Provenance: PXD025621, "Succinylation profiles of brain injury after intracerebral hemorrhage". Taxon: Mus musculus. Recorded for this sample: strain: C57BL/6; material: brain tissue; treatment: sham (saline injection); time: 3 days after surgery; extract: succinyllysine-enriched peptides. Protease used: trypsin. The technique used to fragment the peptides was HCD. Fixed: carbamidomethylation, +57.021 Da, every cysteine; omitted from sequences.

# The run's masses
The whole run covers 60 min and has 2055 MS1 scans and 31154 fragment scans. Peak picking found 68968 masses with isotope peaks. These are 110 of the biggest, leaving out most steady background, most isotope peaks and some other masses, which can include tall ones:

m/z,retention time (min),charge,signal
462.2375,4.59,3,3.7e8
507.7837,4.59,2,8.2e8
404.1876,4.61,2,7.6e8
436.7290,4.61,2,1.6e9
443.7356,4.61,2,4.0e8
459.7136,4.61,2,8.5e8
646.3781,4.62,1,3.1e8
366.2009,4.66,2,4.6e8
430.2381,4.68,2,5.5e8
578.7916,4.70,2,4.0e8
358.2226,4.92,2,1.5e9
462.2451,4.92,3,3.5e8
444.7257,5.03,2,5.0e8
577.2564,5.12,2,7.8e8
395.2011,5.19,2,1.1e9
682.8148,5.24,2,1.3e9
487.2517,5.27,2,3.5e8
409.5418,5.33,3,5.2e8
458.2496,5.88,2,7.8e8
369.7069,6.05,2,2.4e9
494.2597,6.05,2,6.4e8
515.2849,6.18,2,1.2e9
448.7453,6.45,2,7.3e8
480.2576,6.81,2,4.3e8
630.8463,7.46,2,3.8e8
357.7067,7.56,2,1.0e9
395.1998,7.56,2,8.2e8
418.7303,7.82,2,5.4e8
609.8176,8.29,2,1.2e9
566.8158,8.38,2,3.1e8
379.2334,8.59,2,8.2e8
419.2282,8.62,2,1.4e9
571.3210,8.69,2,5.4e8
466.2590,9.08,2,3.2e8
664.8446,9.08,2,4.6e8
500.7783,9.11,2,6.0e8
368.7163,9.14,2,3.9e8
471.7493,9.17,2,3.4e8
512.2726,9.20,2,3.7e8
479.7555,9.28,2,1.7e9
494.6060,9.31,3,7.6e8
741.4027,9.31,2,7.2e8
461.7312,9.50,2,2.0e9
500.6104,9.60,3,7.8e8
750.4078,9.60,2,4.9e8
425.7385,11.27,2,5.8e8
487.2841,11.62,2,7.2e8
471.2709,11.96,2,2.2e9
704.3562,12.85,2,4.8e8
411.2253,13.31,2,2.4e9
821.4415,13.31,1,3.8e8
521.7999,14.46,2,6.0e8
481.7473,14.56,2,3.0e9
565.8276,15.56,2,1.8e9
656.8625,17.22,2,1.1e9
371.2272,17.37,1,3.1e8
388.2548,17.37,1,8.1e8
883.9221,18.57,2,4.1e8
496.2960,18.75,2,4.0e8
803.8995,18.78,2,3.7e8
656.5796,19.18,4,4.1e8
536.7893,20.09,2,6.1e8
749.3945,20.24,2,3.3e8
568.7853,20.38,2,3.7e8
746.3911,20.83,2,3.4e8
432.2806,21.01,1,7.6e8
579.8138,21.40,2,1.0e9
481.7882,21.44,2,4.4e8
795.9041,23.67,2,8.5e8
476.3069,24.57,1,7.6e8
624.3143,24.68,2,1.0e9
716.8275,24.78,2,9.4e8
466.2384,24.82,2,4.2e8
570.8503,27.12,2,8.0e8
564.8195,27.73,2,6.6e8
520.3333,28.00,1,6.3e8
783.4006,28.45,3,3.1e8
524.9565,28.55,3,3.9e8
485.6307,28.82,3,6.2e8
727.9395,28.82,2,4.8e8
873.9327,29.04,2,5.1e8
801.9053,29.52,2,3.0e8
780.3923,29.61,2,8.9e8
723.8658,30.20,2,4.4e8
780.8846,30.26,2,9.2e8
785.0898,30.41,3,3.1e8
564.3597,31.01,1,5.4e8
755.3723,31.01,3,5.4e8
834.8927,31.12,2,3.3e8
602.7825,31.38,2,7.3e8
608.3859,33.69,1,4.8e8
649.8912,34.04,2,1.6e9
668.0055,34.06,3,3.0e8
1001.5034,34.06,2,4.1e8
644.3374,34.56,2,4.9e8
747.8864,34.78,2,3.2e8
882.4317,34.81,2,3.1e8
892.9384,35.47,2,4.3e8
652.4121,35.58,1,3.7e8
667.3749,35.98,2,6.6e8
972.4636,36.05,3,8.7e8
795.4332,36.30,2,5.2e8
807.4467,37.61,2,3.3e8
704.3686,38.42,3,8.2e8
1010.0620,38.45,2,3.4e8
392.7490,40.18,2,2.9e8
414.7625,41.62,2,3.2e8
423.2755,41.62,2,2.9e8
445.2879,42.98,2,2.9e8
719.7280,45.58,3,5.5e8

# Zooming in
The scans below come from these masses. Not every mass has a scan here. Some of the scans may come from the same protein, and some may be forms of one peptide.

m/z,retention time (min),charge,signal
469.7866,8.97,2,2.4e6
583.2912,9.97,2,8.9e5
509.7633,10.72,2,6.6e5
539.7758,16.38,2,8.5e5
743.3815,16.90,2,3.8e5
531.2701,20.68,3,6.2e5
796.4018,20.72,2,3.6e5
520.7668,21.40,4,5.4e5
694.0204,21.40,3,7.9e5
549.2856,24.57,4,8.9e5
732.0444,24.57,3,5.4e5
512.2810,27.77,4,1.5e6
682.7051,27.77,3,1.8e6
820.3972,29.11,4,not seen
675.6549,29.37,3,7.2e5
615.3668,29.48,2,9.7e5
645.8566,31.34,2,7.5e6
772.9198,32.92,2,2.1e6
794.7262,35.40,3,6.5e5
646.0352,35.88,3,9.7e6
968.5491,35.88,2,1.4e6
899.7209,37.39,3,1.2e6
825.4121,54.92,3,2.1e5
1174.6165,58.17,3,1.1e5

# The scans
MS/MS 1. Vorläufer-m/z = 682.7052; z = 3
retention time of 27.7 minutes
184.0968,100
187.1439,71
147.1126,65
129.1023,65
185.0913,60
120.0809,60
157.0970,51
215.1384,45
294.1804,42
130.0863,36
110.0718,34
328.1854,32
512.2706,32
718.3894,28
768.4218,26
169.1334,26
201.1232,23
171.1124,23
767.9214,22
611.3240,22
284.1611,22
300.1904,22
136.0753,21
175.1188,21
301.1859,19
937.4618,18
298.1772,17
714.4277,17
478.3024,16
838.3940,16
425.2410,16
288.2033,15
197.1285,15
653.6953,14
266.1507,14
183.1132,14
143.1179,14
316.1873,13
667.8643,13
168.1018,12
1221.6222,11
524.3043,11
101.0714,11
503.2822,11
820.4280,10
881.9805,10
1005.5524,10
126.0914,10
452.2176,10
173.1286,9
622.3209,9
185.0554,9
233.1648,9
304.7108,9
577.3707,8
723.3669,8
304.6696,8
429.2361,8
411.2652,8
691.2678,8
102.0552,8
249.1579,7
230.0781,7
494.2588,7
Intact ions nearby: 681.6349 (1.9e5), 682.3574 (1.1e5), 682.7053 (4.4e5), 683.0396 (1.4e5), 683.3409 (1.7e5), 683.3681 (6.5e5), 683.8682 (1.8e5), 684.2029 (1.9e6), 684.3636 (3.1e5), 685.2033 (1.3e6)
Assignment: SPVK(+100.02)VTLSEGPHHVALFK
Estimated probability: 0.99
Other contenders: none found
Source protein: Dynamin-like GTPase OPA1, mitochondrial (Opa1, P58281)
Marked peaks:
102.06 → E immonium
110.07 → H immonium
120.08 → F immonium
129.10 → y1-H2O
130.09 → y1-NH3
143.12 → int VA-CO
147.11 → y1
157.10 → a2
169.13 → int PV-CO
171.11 → int VA
173.13 → int VT-CO
183.11 → int VT-H2O
185.09 → b2
187.14 → int TL-CO
197.13 → int PV
201.12 → int VT
215.14 → int TL
266.15 → b3-H2O
284.16 → b3
294.18 → y2
300.19 → int VK(+100.02)-CO
328.19 → int VK(+100.02)
425.24 → int PVK(+100.02)
429.24 → int K(+100.02)VT
478.30 → y4
494.26 → b4-H2O
503.28 → y9 2+
512.27 → b4
524.30 → int PVK(+100.02)V
577.37 → y5
611.32 → y11 2+
653.70 → y17 3+
667.86 → y12 2+
714.43 → y6
718.39 → y13 2+
767.92 → y14 2+
768.42 → y14 2+ isotope
820.43 → b15 2+
881.98 → y15 2+
1005.55 → y9
1221.62 → y11

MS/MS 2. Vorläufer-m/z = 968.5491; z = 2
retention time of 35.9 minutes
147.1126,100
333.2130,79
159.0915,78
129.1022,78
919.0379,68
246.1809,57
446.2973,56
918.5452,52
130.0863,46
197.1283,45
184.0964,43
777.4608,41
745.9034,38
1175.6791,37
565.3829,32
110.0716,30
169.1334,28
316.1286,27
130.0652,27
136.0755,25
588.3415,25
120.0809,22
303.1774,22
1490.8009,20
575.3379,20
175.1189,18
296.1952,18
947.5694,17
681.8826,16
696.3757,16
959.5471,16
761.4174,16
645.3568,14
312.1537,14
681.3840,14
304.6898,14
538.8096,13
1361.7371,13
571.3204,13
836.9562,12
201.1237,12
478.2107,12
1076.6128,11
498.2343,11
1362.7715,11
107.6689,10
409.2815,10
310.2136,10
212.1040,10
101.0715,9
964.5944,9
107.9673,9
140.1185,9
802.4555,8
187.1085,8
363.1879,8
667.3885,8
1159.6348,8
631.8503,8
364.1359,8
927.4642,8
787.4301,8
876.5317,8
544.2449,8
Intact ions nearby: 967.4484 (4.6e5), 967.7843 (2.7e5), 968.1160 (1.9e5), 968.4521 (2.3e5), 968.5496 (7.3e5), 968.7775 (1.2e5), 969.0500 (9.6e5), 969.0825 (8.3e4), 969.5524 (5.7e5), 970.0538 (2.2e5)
Assignment: VPVIRPDVAK(+100.02)WELSVK
Estimated probability: 0.99
Other contenders: none found
Source protein: Propionyl-CoA carboxylase alpha chain, mitochondrial (Pcca, Q91ZA3)
Marked peaks:
129.10 → y1-H2O
130.09 → y1-NH3
147.11 → y1
159.09 → W immonium
169.13 → a2
187.11 → int SV
197.13 → b2
201.12 → int LS
246.18 → y2
296.20 → b3
310.21 → int PVI
312.15 → int PDV
316.13 → int WE
333.21 → y3
409.28 → b4
446.30 → y4
565.38 → b5
571.32 → y9-H2O 2+
575.34 → y5
588.34 → b10 2+
681.38 → b11 2+
681.88 → b11 2+ isotope
745.90 → b12 2+
761.42 → y6
777.46 → b7
836.96 → b14-H2O 2+
876.53 → b8
947.57 → b9
959.55 → parent-H2O 2+
1159.63 → y9
1175.68 → b10
1490.80 → b12

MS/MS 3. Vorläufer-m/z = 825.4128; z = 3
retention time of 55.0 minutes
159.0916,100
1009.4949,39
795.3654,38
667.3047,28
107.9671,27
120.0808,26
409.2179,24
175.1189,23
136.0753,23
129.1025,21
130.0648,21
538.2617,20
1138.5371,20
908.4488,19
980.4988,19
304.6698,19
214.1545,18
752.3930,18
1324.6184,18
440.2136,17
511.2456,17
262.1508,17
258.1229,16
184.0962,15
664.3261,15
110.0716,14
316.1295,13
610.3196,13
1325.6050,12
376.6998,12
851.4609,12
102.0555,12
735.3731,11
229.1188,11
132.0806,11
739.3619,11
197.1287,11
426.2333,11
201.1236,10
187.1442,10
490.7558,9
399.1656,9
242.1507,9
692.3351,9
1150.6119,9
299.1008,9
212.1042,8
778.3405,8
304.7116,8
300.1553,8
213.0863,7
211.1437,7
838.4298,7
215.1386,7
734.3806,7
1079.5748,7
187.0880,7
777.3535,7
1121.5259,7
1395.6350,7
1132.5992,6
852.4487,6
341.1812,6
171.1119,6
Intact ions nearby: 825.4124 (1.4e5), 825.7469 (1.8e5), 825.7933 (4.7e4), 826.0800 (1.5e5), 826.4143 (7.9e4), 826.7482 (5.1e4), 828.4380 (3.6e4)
Assignment: QLPNK(+100.02)AVEVAWETLQEEFSR
Estimated probability: 0.99
Other contenders: none found
Source protein: Dynamin-like GTPase OPA1, mitochondrial (Opa1, P58281)
Marked peaks:
102.06 → E immonium
120.08 → F immonium
159.09 → W immonium
171.11 → int AV
175.12 → y1
187.14 → int TL-CO
197.13 → int TL-H2O
201.12 → int VE-CO
211.14 → int LP
212.10 → int PN
214.15 → a2
215.14 → int TL
229.12 → int VE
242.15 → b2
258.12 → int AW
262.15 → y2
300.16 → int K(+100.02)A
316.13 → int WE
341.18 → b5 2+
376.70 → b6 2+
409.22 → y3
426.23 → b7 2+
440.21 → int PNK(+100.02)
490.76 → b8 2+
538.26 → y4
610.32 → int PNK(+100.02)AV
664.33 → b5-NH3
667.30 → y5
734.38 → b6-H2O
735.37 → b6-NH3
739.36 → int PNK(+100.02)AVE
752.39 → b6
777.35 → y6-H2O
778.34 → y6-NH3
795.37 → y6
851.46 → b7
908.45 → y7
980.50 → b8
1009.49 → y8
1079.57 → b9
1132.60 → b10-H2O
1138.54 → y9
1150.61 → b10
1324.62 → y10

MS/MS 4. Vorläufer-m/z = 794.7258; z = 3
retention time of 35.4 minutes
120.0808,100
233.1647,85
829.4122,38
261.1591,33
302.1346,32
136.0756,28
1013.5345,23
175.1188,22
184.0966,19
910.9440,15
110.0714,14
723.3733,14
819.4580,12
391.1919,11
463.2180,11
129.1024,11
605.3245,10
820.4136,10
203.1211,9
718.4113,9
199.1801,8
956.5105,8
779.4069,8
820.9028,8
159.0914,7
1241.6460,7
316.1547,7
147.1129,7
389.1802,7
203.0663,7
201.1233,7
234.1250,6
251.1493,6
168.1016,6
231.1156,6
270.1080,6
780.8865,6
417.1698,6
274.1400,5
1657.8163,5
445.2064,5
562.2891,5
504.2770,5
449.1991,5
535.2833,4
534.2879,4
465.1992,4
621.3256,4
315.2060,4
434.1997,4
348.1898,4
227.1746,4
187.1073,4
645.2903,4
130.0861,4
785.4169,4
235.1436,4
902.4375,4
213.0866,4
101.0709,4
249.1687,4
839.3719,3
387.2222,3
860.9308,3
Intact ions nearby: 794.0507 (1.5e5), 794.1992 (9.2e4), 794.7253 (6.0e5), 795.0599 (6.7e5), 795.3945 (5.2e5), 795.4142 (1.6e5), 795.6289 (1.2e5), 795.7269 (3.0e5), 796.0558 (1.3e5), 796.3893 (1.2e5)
Assignment: FLSDVYPDGFK(+100.02)GHTLTLSER
Estimated probability: 0.99
Other contenders: none found
Source protein: Propionyl-CoA carboxylase alpha chain, mitochondrial (Pcca, Q91ZA3)
Marked peaks:
110.07 → H immonium
120.08 → F immonium
136.08 → Y immonium
175.12 → y1
201.12 → int LS
203.07 → int SD
213.09 → int PD
233.16 → a2
261.16 → b2
270.11 → int PDG
302.13 → int SDV
348.19 → b3
391.19 → y3
445.21 → b4-H2O
463.22 → b4
465.20 → int SDVY
504.28 → y4
534.29 → a5
562.29 → b5
605.32 → y5
621.33 → y10 2+
645.29 → int PDGFK(+100.02)
718.41 → y6
723.37 → y12 2+
780.89 → y13 2+
819.46 → y7
820.41 → y14-H2O 2+
820.90 → y14-NH3 2+
829.41 → y14 2+
902.44 → y15-NH3 2+
910.94 → y15 2+
956.51 → y8
1013.53 → y9
1241.65 → y10
1657.82 → y14

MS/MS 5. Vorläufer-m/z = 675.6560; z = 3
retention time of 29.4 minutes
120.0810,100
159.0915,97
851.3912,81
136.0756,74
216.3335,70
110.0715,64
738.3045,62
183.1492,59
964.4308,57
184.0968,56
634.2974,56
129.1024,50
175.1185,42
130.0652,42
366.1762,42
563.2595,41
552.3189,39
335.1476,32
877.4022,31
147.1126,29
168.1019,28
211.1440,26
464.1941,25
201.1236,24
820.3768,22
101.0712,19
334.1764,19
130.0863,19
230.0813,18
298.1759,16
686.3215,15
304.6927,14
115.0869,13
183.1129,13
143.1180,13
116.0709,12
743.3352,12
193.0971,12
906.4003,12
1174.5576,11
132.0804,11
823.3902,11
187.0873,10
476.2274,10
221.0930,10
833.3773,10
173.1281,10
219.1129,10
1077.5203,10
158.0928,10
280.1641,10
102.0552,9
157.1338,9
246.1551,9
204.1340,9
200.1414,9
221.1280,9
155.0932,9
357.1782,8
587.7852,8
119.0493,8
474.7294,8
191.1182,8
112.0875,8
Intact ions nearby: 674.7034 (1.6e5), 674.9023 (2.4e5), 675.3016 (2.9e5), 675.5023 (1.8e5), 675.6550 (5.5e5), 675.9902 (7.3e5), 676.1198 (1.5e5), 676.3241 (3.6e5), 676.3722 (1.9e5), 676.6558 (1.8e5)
Assignment: HK(+100.02)QEDIPISGWAVECR
Estimated probability: 0.99
Other contenders: none found
Source protein: Propionyl-CoA carboxylase alpha chain, mitochondrial (Pcca, Q91ZA3)
Marked peaks:
101.07 → Q immonium
102.06 → E immonium
110.07 → H immonium
112.09 → R-NH3 immonium
158.09 → y1-NH3
159.09 → W immonium
173.13 → int IS-CO
175.12 → y1
183.11 → int IS-H2O
183.15 → int IP-CO
201.12 → int IS
211.14 → int IP
280.16 → int PIS-H2O
298.18 → int PIS
335.15 → y2
357.18 → int K(+100.02)Q
366.18 → b2
464.19 → y3
474.73 → b7 2+
476.23 → b3-H2O
563.26 → y4
587.79 → y10 2+
634.30 → y5
738.30 → b5
820.38 → y6
823.39 → a6
833.38 → b6-H2O
851.39 → b6
877.40 → y7
964.43 → y8
1077.52 → y9
1174.56 → y10

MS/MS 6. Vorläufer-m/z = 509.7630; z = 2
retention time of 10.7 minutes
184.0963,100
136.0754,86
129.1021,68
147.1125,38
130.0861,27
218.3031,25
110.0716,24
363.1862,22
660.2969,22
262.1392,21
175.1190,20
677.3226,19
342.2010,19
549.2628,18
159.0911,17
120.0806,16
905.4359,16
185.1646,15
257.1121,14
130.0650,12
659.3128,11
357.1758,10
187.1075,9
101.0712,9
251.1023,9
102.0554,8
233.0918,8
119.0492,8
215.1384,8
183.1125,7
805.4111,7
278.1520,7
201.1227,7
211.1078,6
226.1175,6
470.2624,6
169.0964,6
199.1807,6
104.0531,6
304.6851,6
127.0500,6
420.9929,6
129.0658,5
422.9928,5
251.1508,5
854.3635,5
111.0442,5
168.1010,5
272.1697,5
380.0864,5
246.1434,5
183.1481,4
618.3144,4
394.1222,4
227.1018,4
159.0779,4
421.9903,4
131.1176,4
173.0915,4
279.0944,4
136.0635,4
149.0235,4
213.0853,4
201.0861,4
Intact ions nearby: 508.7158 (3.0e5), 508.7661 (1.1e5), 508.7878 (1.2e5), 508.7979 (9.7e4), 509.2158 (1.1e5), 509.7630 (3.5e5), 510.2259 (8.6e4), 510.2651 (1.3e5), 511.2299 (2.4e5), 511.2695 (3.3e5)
Assignment: LK(+100.02)QWTDK
Estimated probability: 0.99
Other contenders: none found
Source protein: Dynamin-like GTPase OPA1, mitochondrial (Opa1, P58281)
Marked peaks:
101.07 → Q immonium
129.10 → y1-H2O
130.09 → y1-NH3
147.11 → y1
159.09 → W immonium
262.14 → y2
342.20 → b2
363.19 → y3
470.26 → b3
549.26 → y4
659.31 → y5-H2O
660.30 → y5-NH3
677.32 → y5
905.44 → y6

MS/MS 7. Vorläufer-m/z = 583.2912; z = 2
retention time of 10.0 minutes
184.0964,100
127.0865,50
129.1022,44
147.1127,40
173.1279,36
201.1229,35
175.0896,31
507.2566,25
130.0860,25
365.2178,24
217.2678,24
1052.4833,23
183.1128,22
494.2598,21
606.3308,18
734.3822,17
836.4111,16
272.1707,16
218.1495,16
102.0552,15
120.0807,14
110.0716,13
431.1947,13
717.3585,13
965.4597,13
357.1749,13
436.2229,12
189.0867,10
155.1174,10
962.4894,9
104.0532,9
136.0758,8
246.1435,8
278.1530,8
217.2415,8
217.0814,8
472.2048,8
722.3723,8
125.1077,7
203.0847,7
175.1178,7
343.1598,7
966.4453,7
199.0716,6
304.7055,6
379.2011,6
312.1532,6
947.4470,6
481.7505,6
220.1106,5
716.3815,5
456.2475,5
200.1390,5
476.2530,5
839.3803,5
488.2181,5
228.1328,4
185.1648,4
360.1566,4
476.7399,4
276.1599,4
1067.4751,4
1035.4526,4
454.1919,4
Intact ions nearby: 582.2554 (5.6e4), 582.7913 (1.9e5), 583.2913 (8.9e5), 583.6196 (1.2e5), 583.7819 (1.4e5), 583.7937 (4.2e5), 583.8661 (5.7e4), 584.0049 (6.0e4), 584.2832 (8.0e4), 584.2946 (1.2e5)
Assignment: LSENK(+100.02)EFAK
Estimated probability: 0.90
Other contenders: none found
Source protein: Propionyl-CoA carboxylase alpha chain, mitochondrial (Pcca, Q91ZA3)
Marked peaks:
102.06 → E immonium
120.08 → F immonium
129.10 → y1-H2O
130.09 → y1-NH3
147.11 → y1
173.13 → a2
183.11 → b2-H2O
200.14 → y2-H2O
201.12 → b2
218.15 → y2
312.15 → b3-H2O
365.22 → y3
454.19 → int ENK(+100.02)-H2O
472.20 → int ENK(+100.02)
476.25 → y4-H2O
494.26 → y4
722.37 → y5
836.41 → y6
947.45 → y7-H2O
965.46 → y7
1035.45 → y8-NH3
1052.48 → y8

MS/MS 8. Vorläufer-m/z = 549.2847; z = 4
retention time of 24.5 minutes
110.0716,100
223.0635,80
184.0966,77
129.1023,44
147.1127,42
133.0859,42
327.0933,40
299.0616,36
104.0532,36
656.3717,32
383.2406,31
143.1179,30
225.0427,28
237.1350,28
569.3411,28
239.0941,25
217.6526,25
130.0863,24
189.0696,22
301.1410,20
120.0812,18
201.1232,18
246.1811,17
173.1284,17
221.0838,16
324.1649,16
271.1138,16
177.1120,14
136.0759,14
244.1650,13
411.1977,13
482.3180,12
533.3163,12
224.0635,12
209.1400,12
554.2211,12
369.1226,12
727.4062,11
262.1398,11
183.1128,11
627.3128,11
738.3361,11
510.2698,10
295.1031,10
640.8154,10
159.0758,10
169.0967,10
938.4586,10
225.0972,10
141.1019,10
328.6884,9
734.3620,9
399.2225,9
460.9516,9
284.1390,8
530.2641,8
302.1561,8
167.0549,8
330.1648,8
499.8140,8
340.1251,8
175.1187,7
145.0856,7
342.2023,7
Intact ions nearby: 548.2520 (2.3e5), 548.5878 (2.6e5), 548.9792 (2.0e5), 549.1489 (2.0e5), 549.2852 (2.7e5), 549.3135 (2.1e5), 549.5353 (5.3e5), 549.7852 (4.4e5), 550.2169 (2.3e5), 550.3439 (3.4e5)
Assignment: MGIK(+100.02)TVAIHSDVDASSVHVK
Estimated probability: 0.99
Other contenders: none found
Source protein: Propionyl-CoA carboxylase alpha chain, mitochondrial (Pcca, Q91ZA3)
Marked peaks:
104.05 → M immonium
110.07 → H immonium
129.10 → y1-H2O
130.09 → y1-NH3
147.11 → y1
189.07 → b2
246.18 → y2
284.14 → b3-H2O
302.16 → b3
324.16 → int SVH
328.69 → y6 2+
340.13 → int HSD
383.24 → y3
399.22 → int GIK(+100.02)
411.20 → int SSVH
530.26 → b4
569.34 → y5
627.31 → b11 2+
640.82 → y12 2+
656.37 → y6
727.41 → y7
734.36 → b13 2+

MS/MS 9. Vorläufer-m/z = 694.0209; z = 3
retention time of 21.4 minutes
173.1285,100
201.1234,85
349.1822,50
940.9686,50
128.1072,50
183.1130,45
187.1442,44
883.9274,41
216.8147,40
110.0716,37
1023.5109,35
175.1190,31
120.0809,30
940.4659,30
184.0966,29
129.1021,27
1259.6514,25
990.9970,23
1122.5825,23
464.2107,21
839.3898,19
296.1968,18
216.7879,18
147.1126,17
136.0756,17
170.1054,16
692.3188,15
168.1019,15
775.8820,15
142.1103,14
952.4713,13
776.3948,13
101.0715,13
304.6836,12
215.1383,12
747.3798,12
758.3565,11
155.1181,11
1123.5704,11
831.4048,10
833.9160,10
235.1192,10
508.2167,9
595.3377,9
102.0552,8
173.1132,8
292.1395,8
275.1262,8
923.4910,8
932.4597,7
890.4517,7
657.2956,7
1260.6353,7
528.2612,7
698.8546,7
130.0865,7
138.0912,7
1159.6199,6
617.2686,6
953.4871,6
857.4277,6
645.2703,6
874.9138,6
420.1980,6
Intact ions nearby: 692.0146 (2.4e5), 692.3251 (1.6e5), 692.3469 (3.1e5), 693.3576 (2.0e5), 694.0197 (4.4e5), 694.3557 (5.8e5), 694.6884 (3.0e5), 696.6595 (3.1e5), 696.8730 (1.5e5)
Assignment: VTLSEGPHHVALFK(+100.02)DSSR
Estimated probability: 0.99
Other contenders: none found
Source protein: Dynamin-like GTPase OPA1, mitochondrial (Opa1, P58281)
Marked peaks:
102.06 → E immonium
110.07 → H immonium
120.08 → F immonium
173.13 → a2
175.12 → y1
183.11 → b2-H2O
187.14 → int TL-CO
201.12 → b2
215.14 → int TL
235.12 → int PH
275.13 → int HH
292.14 → int GPH
296.20 → b3-H2O
349.18 → y3
420.20 → y6 2+
464.21 → y4
692.32 → y5
698.85 → y11 2+
747.38 → y12 2+
775.88 → y13 2+
831.40 → y14-H2O 2+
839.39 → y6
857.43 → b15-H2O 2+
874.91 → y15-H2O 2+
883.93 → y15 2+
940.47 → y16 2+
940.97 → y16 2+ isotope
952.47 → y7
953.49 → b17 2+
991.00 → y17 2+
1023.51 → y8
1122.58 → y9
1259.65 → y10

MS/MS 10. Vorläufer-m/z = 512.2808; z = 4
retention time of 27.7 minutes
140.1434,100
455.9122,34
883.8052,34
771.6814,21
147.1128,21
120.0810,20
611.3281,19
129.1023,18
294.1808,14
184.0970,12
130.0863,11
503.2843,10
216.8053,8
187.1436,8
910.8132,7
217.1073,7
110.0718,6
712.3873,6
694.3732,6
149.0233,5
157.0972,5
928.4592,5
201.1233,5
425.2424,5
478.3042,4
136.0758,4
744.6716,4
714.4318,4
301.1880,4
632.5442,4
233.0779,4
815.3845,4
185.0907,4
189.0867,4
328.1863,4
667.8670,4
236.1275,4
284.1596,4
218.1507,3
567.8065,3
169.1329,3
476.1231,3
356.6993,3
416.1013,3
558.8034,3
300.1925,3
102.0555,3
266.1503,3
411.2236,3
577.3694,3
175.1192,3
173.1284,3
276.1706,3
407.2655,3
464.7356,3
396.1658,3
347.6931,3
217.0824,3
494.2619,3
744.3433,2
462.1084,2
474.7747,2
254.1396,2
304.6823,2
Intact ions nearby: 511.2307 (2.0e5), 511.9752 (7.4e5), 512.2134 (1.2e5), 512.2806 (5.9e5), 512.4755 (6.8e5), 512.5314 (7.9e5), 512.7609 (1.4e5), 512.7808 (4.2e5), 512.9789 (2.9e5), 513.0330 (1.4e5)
The same neutral mass as scan 1, at another charge and at about the same time. The peaks in common include that scan's b3, y1, y2, y4, y5, y6, y9 2+ and y12 2+.
Assignment: SPVK(+100.02)VTLSEGPHHVALFK
Estimated probability: 0.99
Other contenders: none found
Source protein: Dynamin-like GTPase OPA1, mitochondrial (Opa1, P58281)
Marked peaks:
102.06 → E immonium
110.07 → H immonium
120.08 → F immonium
129.10 → y1-H2O
130.09 → y1-NH3
147.11 → y1
157.10 → a2
185.09 → b2
266.15 → b3-H2O
276.17 → y2-H2O
284.16 → b3
294.18 → y2
347.69 → b6-H2O 2+
356.70 → b6 2+
407.27 → y3
425.24 → int PVK(+100.02)
474.77 → y8 2+
478.30 → y4
494.26 → b4-H2O
503.28 → y9 2+
558.80 → y10-H2O 2+
567.81 → y10 2+
577.37 → y5
667.87 → y12 2+
694.37 → b6-H2O
712.39 → b6
714.43 → y6

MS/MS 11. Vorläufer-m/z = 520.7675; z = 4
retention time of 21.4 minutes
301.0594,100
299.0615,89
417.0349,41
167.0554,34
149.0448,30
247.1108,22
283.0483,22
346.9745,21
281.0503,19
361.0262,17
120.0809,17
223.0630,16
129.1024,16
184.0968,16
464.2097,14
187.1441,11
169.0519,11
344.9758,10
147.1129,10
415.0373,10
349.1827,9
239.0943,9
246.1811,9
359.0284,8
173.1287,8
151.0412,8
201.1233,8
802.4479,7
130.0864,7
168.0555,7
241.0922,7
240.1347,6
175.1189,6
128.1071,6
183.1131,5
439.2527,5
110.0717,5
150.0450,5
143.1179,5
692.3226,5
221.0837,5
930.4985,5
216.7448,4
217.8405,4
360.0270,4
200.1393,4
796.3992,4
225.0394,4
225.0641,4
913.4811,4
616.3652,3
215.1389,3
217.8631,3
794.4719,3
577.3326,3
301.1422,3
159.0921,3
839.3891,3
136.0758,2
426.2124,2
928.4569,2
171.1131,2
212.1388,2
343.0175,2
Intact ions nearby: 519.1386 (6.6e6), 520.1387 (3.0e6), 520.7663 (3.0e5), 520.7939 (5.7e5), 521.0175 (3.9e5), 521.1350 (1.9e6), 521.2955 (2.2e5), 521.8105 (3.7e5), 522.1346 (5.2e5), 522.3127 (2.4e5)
The same neutral mass as scan 9, in a different charge state and at about the same time. Recurring here: that scan's b2, y1, y3, y4, y5 and y6.
Assignment: VTLSEGPHHVALFK(+100.02)DSSR
Estimated probability: 0.90
Other contenders: none found
Source protein: Dynamin-like GTPase OPA1, mitochondrial (Opa1, P58281)
Marked peaks:
110.07 → H immonium
120.08 → F immonium
173.13 → a2
175.12 → y1
183.11 → b2-H2O
201.12 → b2
349.18 → y3
464.21 → y4
692.32 → y5
839.39 → y6

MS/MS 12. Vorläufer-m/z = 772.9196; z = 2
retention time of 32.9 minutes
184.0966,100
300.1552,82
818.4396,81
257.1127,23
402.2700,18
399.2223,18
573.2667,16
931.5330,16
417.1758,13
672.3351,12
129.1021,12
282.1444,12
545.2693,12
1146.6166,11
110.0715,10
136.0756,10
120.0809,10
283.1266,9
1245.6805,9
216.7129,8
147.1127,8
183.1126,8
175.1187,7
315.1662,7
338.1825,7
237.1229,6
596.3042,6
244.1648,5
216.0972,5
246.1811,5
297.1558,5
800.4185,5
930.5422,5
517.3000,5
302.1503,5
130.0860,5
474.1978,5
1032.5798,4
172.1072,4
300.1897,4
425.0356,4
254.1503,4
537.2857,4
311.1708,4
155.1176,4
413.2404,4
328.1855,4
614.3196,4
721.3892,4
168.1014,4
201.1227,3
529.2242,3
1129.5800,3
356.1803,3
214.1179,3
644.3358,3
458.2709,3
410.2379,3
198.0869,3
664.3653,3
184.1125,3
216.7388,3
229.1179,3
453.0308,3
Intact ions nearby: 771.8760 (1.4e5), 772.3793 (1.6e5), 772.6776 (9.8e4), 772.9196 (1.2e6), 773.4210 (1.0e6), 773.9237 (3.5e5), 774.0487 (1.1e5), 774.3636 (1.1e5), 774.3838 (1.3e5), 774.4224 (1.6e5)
Assignment: AK(+100.02)VNTIPGFDGVVK
Estimated probability: 0.99
Other contenders: none found
Source protein: Propionyl-CoA carboxylase alpha chain, mitochondrial (Pcca, Q91ZA3)
Marked peaks:
120.08 → F immonium
129.10 → y1-H2O
130.09 → y1-NH3
147.11 → y1
198.09 → int NT-H2O
214.12 → int VN
216.10 → int NT
246.18 → y2
282.14 → b2-H2O
283.13 → b2-NH3
297.16 → int VNT-H2O
300.16 → b2
300.19 → int K(+100.02)V-CO
302.15 → int PGF
315.17 → int VNT
328.19 → int K(+100.02)V
399.22 → b3
402.27 → y4
417.18 → int PGFD
474.20 → int PGFDG
517.30 → y5
573.27 → int PGFDGV
596.30 → b5-H2O
614.32 → b5
664.37 → y6
721.39 → y7
800.42 → y8-H2O
818.44 → y8
931.53 → y9
1032.58 → y10
1129.58 → y11-NH3
1146.62 → y11
1245.68 → y12

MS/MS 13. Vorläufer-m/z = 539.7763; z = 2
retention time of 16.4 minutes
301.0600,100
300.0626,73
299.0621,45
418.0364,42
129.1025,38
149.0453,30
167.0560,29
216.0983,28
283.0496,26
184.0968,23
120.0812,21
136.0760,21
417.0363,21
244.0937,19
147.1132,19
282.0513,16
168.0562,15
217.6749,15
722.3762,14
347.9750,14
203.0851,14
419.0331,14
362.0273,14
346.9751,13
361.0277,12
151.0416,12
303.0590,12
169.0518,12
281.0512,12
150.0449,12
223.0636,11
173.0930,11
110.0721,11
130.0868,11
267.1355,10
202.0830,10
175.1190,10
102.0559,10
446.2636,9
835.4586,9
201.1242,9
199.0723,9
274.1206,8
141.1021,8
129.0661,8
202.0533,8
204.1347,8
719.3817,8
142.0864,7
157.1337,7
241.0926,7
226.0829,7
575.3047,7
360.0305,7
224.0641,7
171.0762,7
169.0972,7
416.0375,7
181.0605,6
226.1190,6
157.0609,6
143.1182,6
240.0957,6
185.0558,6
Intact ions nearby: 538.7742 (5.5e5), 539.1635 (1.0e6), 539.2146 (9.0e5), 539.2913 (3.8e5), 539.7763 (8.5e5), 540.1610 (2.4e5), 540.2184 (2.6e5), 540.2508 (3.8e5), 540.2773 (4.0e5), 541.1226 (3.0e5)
Assignment: NELFEK(+100.02)AK
Estimated probability: 0.99
Other contenders: none found
Source protein: Dynamin-like GTPase OPA1, mitochondrial (Opa1, P58281)
Marked peaks:
102.06 → E immonium
120.08 → F immonium
129.10 → y1-H2O
130.09 → y1-NH3
147.11 → y1
201.12 → y2-NH3
216.10 → a2
226.08 → b2-H2O
244.09 → b2
446.26 → y3
575.30 → y4
722.38 → y5
835.46 → y6

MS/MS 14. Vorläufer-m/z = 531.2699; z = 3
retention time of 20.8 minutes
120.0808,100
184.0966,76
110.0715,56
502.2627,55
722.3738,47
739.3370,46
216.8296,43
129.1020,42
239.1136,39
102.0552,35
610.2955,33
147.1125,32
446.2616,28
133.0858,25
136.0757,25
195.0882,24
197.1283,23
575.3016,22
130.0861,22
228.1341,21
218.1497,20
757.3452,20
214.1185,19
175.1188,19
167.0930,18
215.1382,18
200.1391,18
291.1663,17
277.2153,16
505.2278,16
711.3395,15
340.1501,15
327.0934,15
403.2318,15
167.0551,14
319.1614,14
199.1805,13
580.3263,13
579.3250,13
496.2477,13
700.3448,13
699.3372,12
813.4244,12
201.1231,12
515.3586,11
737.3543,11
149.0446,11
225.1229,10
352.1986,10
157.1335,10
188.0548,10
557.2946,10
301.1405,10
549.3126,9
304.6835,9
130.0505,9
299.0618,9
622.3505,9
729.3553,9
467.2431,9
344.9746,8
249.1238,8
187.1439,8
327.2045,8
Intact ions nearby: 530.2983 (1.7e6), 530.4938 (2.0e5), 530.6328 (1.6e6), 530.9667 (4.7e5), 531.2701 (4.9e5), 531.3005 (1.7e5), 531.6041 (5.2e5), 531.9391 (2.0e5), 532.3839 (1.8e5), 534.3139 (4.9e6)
Against scan 13, the neutral mass is about 513.25 Da heavier. The peaks in common include that scan's y1, y3, y4 and y5. Moved by the same mass: scan 13's b2 to 757.35 (b6 here).
Assignment: ELDRNELFEK(+100.02)AK
Estimated probability: 0.99
Other contenders: none found
Source protein: Dynamin-like GTPase OPA1, mitochondrial (Opa1, P58281)
Marked peaks:
102.06 → a1
120.08 → F immonium
129.10 → y1-H2O
130.09 → y1-NH3
147.11 → y1
200.14 → y2-H2O
201.12 → y2-NH3
215.14 → a2
218.15 → y2
225.12 → b2-H2O
249.12 → b4-NH3 2+
340.15 → b3-H2O
446.26 → y3
496.25 → b4-H2O
505.23 → int FEK(+100.02)
557.29 → y4-H2O
575.30 → y4
610.30 → b5-H2O
722.37 → y5
729.36 → a6
739.34 → b6-H2O
757.35 → b6

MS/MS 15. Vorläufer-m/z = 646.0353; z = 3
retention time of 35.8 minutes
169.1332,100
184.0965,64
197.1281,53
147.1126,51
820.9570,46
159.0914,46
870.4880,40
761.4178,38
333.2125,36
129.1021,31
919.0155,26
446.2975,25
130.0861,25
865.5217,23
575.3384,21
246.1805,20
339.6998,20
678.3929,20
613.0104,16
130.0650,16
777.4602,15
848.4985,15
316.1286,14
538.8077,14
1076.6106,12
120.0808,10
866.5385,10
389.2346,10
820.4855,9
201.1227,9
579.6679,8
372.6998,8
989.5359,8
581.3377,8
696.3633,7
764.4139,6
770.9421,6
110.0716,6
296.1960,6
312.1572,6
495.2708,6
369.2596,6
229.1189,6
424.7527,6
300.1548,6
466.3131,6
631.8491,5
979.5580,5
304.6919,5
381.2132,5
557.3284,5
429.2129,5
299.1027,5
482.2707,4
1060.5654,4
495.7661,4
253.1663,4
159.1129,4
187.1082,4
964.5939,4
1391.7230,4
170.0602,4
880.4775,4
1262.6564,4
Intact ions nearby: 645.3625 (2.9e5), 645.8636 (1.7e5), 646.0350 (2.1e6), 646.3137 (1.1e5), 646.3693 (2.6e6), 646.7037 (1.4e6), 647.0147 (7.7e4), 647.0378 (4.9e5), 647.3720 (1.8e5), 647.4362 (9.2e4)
The same neutral mass as scan 2, at another charge and at about the same time. Shared peaks include that scan's b3, b7, y1, y2, y3, y4, y5 and y6.
Assignment: VPVIRPDVAK(+100.02)WELSVK
Estimated probability: 0.99
Other contenders: none found
Source protein: Propionyl-CoA carboxylase alpha chain, mitochondrial (Pcca, Q91ZA3)
Marked peaks:
129.10 → y1-H2O
130.09 → y1-NH3
147.11 → y1
159.09 → W immonium
159.11 → int SV-CO
169.13 → a2
187.11 → int SV
197.13 → b2
201.12 → int LS
246.18 → y2
296.20 → b3
300.15 → int AK(+100.02)
312.16 → int PDV
316.13 → int WE
333.21 → y3
369.26 → int VIR
372.70 → y6-NH3 2+
381.21 → y6 2+
389.23 → b7 2+
429.21 → int WEL
446.30 → y4
466.31 → int PVIR
482.27 → int IRPD
495.27 → y7 2+
557.33 → y5-H2O
575.34 → y5
613.01 → y15 3+
678.39 → int PVIRPD
761.42 → y6
764.41 → y12 2+
777.46 → b7
820.96 → y13 2+
870.49 → y14 2+
919.02 → y15 2+
989.54 → y7
1060.57 → y8

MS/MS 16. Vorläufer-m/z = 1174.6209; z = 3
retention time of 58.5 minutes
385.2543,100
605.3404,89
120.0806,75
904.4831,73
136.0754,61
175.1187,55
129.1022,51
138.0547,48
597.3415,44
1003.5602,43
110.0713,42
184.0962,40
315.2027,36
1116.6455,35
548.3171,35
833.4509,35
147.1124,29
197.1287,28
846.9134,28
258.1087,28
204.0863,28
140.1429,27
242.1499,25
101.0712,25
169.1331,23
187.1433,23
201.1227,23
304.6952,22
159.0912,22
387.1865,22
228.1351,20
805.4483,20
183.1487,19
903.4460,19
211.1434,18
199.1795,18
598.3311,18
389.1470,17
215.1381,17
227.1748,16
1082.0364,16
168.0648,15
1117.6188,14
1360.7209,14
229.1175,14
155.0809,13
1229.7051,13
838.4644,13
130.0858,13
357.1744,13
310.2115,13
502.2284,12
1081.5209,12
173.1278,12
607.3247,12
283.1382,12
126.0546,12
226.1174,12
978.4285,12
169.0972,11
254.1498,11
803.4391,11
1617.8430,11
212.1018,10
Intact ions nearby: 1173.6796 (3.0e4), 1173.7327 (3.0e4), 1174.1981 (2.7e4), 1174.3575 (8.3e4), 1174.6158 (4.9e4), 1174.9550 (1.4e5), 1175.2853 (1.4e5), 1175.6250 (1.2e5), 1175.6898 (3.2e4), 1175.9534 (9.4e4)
Assignment: LQVEHPVTECITGLDLVQEMILVAK(+100.02)GYPLR
Estimated probability: 0.99
Other contenders: none found
Source protein: Propionyl-CoA carboxylase alpha chain, mitochondrial (Pcca, Q91ZA3)
Marked peaks:
101.07 → Q immonium
110.07 → H immonium
136.08 → Y immonium
169.13 → int PV-CO
173.13 → int VT-CO
175.12 → y1
183.15 → int PL-CO
187.14 → int IT-CO
197.13 → int PV
199.18 → int IL-CO
201.12 → int VT
211.14 → int PL
215.14 → int IT
227.17 → int IL
228.14 → int QV
229.12 → int VE
242.15 → b2
258.11 → int QE
357.17 → int QVE
385.25 → y3
387.19 → int TGLD
389.15 → int QEM
502.23 → int QEMI
548.32 → y4
605.34 → y5
607.32 → b5
803.44 → b7
833.45 → y6
846.91 → b15 2+
903.45 → b16 2+
904.48 → b8
1003.56 → y8
1116.65 → y9
1229.71 → y10
1617.84 → y13

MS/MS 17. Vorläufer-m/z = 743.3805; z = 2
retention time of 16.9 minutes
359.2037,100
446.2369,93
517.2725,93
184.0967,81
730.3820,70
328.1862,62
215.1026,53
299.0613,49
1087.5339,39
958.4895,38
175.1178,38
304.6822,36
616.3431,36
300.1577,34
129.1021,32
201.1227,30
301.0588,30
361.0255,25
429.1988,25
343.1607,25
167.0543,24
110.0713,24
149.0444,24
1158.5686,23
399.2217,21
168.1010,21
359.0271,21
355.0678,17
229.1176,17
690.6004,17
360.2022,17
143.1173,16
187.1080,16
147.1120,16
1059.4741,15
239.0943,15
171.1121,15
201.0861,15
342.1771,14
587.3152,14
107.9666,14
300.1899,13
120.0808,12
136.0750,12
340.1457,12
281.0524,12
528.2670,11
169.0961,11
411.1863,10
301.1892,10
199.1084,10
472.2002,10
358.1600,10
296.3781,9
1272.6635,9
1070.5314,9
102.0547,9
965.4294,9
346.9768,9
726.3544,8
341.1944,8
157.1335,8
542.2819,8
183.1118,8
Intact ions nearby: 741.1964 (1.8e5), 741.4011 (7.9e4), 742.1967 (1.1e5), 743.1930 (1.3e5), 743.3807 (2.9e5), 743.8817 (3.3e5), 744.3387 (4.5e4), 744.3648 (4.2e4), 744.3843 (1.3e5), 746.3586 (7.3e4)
Assignment: VDLAEK(+100.02)NVASPSR
Estimated probability: 0.99
Other contenders: none found
Source protein: Dynamin-like GTPase OPA1, mitochondrial (Opa1, P58281)
Marked peaks:
102.05 → E immonium
143.12 → int VA-CO
171.11 → int VA
175.12 → y1
187.11 → a2
201.09 → int AE
201.12 → int DL-CO
215.10 → b2
229.12 → int DL
300.16 → y6-NH3 2+
300.19 → a3
328.19 → b3
341.19 → y3-H2O
342.18 → y3-NH3
343.16 → int K(+100.02)N
358.16 → int EK(+100.02)
359.20 → y3
399.22 → b4
411.19 → int AEK(+100.02)-H2O
429.20 → int AEK(+100.02)
446.24 → y4
472.20 → int EK(+100.02)N
517.27 → y5
528.27 → b5
542.28 → int LAEK(+100.02)
616.34 → y6
730.38 → y7
958.49 → y8
1087.53 → y9
1158.57 → y10

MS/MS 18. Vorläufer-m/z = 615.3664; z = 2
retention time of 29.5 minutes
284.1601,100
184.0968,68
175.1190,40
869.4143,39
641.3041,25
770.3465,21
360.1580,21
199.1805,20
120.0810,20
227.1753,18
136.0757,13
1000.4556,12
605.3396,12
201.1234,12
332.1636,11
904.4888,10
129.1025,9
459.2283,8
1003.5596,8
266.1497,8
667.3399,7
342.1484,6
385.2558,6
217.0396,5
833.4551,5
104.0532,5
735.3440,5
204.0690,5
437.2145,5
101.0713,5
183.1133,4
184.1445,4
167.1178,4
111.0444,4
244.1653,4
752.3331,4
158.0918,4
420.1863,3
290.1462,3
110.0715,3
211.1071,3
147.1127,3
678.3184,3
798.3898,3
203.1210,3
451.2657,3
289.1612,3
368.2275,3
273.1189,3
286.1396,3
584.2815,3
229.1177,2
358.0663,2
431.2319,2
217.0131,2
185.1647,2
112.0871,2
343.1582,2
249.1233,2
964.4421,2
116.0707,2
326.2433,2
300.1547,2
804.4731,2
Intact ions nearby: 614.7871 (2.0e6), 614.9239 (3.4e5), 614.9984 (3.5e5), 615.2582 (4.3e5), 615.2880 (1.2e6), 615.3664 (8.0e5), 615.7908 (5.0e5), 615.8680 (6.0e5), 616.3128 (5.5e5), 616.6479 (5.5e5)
Against scan 16, this peptide measures about 2292.12 Da lighter. Shared peaks include that scan's y1, y3, y5, y6 and y8.
Assignment: ILVAK(+100.02)GYPLR
Estimated probability: 0.90
Other contenders: none found
Source protein: Propionyl-CoA carboxylase alpha chain, mitochondrial (Pcca, Q91ZA3)
Marked peaks:
112.09 → R-NH3 immonium
136.08 → Y immonium
158.09 → y1-NH3
175.12 → y1
199.18 → a2
227.18 → b2
326.24 → b3
368.23 → y3-NH3
385.26 → y3
431.23 → int GYPL
605.34 → y5
833.46 → y6
904.49 → y7
1003.56 → y8

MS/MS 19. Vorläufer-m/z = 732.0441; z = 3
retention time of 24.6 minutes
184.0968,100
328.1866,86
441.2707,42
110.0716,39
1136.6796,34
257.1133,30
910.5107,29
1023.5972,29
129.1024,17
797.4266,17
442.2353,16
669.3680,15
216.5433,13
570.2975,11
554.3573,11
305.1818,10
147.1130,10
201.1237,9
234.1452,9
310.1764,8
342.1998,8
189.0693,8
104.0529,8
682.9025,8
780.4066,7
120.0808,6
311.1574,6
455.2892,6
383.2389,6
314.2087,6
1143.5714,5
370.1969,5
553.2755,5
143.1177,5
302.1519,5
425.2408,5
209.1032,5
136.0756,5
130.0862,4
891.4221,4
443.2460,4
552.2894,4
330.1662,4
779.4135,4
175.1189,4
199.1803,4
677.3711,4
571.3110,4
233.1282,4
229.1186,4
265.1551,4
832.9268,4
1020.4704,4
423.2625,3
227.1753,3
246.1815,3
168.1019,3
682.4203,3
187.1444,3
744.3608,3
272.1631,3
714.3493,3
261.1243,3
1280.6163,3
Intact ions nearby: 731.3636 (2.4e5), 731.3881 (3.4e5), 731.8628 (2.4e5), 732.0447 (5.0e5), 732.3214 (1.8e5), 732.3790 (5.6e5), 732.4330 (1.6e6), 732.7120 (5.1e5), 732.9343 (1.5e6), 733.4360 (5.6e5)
Same neutral mass as scan 8, at another charge and at about the same time. Recurring here: that scan's b2, b3, y1, y2 and y3.
Assignment: MGIK(+100.02)TVAIHSDVDASSVHVK
Estimated probability: 0.90
Other contenders: none found
Source protein: Propionyl-CoA carboxylase alpha chain, mitochondrial (Pcca, Q91ZA3)
Marked peaks:
104.05 → M immonium
110.07 → H immonium
129.10 → y1-H2O
130.09 → y1-NH3
147.11 → y1
189.07 → b2
246.18 → y2
302.15 → b3
383.24 → y3
832.93 → y16 2+
1143.57 → y11
1280.62 → y12

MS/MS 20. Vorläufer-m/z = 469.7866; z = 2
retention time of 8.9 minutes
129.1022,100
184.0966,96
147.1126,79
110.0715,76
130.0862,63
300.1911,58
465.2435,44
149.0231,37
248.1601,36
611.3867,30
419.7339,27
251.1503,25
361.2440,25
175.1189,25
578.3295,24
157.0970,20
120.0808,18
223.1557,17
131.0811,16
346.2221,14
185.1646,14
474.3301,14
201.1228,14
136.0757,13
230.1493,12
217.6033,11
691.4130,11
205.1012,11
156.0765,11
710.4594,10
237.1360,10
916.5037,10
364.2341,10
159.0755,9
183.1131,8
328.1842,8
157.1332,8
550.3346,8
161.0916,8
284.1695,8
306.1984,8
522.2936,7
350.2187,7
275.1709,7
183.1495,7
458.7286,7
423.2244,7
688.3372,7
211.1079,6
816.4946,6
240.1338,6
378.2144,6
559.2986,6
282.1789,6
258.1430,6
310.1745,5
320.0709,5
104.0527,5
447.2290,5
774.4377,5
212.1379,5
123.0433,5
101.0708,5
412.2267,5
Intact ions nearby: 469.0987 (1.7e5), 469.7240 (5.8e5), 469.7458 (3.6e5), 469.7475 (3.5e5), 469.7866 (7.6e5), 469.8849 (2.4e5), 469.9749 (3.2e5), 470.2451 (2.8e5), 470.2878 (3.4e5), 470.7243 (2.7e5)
Assignment: K(+100.02)VHILTK
Estimated probability: 0.90
Other contenders: none found
Source protein: Propionyl-CoA carboxylase alpha chain, mitochondrial (Pcca, Q91ZA3)
Marked peaks:
110.07 → H immonium
129.10 → y1-H2O
130.09 → y1-NH3
147.11 → y1
201.12 → a1
223.16 → int HI-CO
230.15 → y2-H2O
237.14 → int VH
248.16 → y2
251.15 → int HI
300.19 → a2
306.20 → y5 2+
310.17 → b2-H2O
328.18 → b2
350.22 → int VHI
361.24 → y3
364.23 → int HIL
465.24 → b3
474.33 → y4
550.33 → a4
578.33 → b4
611.39 → y5
691.41 → b5
710.46 → y6

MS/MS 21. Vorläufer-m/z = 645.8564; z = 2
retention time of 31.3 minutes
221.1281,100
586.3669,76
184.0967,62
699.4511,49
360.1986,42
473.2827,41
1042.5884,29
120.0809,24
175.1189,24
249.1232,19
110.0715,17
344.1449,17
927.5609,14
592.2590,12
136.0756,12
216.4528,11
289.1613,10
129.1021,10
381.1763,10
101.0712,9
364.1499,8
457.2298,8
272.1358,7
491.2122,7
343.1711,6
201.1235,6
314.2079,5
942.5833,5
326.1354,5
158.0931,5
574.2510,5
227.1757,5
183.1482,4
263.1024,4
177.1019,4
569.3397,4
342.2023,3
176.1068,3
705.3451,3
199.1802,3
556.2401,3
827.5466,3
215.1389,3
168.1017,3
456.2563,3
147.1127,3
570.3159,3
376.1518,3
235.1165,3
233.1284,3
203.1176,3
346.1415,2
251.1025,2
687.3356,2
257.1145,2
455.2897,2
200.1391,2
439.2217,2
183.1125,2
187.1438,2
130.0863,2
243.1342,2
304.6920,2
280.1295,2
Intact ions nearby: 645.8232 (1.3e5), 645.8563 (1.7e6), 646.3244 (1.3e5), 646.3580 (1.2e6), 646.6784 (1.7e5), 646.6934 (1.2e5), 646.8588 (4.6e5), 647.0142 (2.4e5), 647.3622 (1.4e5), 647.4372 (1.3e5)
Assignment: TFDK(+100.02)ILIANR
Estimated probability: 0.99
Other contenders: none found
Source protein: Propionyl-CoA carboxylase alpha chain, mitochondrial (Pcca, Q91ZA3)
Marked peaks:
120.08 → F immonium
158.09 → y1-NH3
175.12 → y1
199.18 → int IL-CO
221.13 → a2
227.18 → int IL
249.12 → b2
263.10 → int FD
272.14 → y2-NH3
289.16 → y2
314.21 → int K(+100.02)I-CO
342.20 → int K(+100.02)I
343.17 → y3-NH3
344.14 → int DK(+100.02)
346.14 → b3-H2O
360.20 → y3
364.15 → b3
455.29 → int K(+100.02)IL
456.26 → y4-NH3
457.23 → int DK(+100.02)I
473.28 → y4
491.21 → int FDK(+100.02)
569.34 → y5-NH3
570.32 → int DK(+100.02)IL
574.25 → b4-H2O
586.37 → y5
592.26 → b4
687.34 → b5-H2O
699.45 → y6
705.35 → b5
927.56 → y7
1042.59 → y8

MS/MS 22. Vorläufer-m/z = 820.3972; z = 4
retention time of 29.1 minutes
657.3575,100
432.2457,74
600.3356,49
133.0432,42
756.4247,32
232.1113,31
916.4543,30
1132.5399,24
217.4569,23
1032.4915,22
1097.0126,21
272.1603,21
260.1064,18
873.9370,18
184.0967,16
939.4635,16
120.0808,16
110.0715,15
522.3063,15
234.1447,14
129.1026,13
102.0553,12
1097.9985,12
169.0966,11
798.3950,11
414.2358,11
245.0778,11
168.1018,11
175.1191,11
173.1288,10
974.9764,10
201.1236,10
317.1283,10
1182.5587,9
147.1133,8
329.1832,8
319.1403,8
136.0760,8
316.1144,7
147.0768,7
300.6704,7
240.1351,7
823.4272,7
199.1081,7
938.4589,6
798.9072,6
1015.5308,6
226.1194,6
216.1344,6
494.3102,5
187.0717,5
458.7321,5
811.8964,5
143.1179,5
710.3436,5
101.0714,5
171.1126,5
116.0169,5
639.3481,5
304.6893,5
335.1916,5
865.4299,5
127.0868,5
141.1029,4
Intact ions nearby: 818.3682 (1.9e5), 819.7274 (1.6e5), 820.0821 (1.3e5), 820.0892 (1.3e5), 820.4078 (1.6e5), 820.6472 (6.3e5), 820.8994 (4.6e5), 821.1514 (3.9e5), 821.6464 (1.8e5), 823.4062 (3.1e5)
Assignment: TVAIHSDVDASSVHVK(+100.02)MADEAVCVGPAPTSK
Estimated probability: 0.99
Other contenders: none found
Source protein: Propionyl-CoA carboxylase alpha chain, mitochondrial (Pcca, Q91ZA3)
Marked peaks:
102.06 → E immonium
110.07 → H immonium
129.10 → y1-H2O
133.04 → C(cam) immonium
141.10 → int PA-CO
143.12 → int VA-CO
147.11 → y1
168.10 → y3 2+
169.10 → int PA
171.11 → int VA
173.13 → a2
187.07 → int DA
199.11 → int PT
201.12 → b2
216.13 → y2-H2O
226.12 → int GPA
232.11 → int VC-CO
234.14 → y2
245.08 → int DE
260.11 → int VC
272.16 → b3
300.67 → y6 2+
316.11 → int ADE
317.13 → int CVG
329.18 → y7 2+
335.19 → y3
414.24 → y4-H2O
432.25 → y4
458.73 → y9 2+
494.31 → a5
522.31 → b5
600.34 → y6
639.35 → y7-H2O
657.36 → y7
710.34 → b14 2+
756.42 → y8
823.43 → b8
865.43 → b16-NH3 2+
873.94 → b16 2+
916.45 → y9
938.46 → b9
939.46 → b17 2+
974.98 → b18 2+
1015.53 → y10
1032.49 → b19 2+
1097.01 → b20 2+
1132.54 → b21 2+

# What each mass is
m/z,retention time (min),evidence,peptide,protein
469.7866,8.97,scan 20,K(+100.02)VHILTK,Pcca
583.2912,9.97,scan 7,LSENK(+100.02)EFAK,Pcca
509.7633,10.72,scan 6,LK(+100.02)QWTDK,Opa1
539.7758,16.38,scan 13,NELFEK(+100.02)AK,Opa1
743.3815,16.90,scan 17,VDLAEK(+100.02)NVASPSR,Opa1
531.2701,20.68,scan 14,ELDRNELFEK(+100.02)AK,Opa1
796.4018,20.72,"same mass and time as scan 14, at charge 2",ELDRNELFEK(+100.02)AK,Opa1
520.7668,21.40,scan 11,VTLSEGPHHVALFK(+100.02)DSSR,Opa1
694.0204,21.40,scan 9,VTLSEGPHHVALFK(+100.02)DSSR,Opa1
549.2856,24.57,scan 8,MGIK(+100.02)TVAIHSDVDASSVHVK,Pcca
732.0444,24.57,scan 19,MGIK(+100.02)TVAIHSDVDASSVHVK,Pcca
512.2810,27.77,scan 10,SPVK(+100.02)VTLSEGPHHVALFK,Opa1
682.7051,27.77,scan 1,SPVK(+100.02)VTLSEGPHHVALFK,Opa1
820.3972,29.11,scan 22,TVAIHSDVDASSVHVK(+100.02)MADEAVCVGPAPTSK,Pcca
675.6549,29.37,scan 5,HK(+100.02)QEDIPISGWAVECR,Pcca
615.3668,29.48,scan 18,ILVAK(+100.02)GYPLR,Pcca
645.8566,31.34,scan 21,TFDK(+100.02)ILIANR,Pcca
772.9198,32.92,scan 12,AK(+100.02)VNTIPGFDGVVK,Pcca
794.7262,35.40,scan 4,FLSDVYPDGFK(+100.02)GHTLTLSER,Pcca
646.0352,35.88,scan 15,VPVIRPDVAK(+100.02)WELSVK,Pcca
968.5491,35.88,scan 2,VPVIRPDVAK(+100.02)WELSVK,Pcca
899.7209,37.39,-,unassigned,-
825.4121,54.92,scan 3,QLPNK(+100.02)AVEVAWETLQEEFSR,Opa1
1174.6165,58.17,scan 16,LQVEHPVTECITGLDLVQEMILVAK(+100.02)GYPLR,Pcca

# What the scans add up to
- Scans 1, 3, 6, 9, 10, 11, 13, 14 and 17: 7 peptides of Dynamin-like GTPase OPA1, mitochondrial (Opa1, P58281). These scans cover residues 325-346, 469-481, 587-598 and 657-683 of its 960 residues.
- Scans 2, 4, 5, 7, 8, 12, 15, 16, 18, 19, 20, 21 and 22: 11 peptides of Propionyl-CoA carboxylase alpha chain, mitochondrial (Pcca, Q91ZA3). These scans cover residues 58-67, 81-115, 142-150, 183-196, 350-395, 499-518, 545-560 and 631-637 of its 724 residues.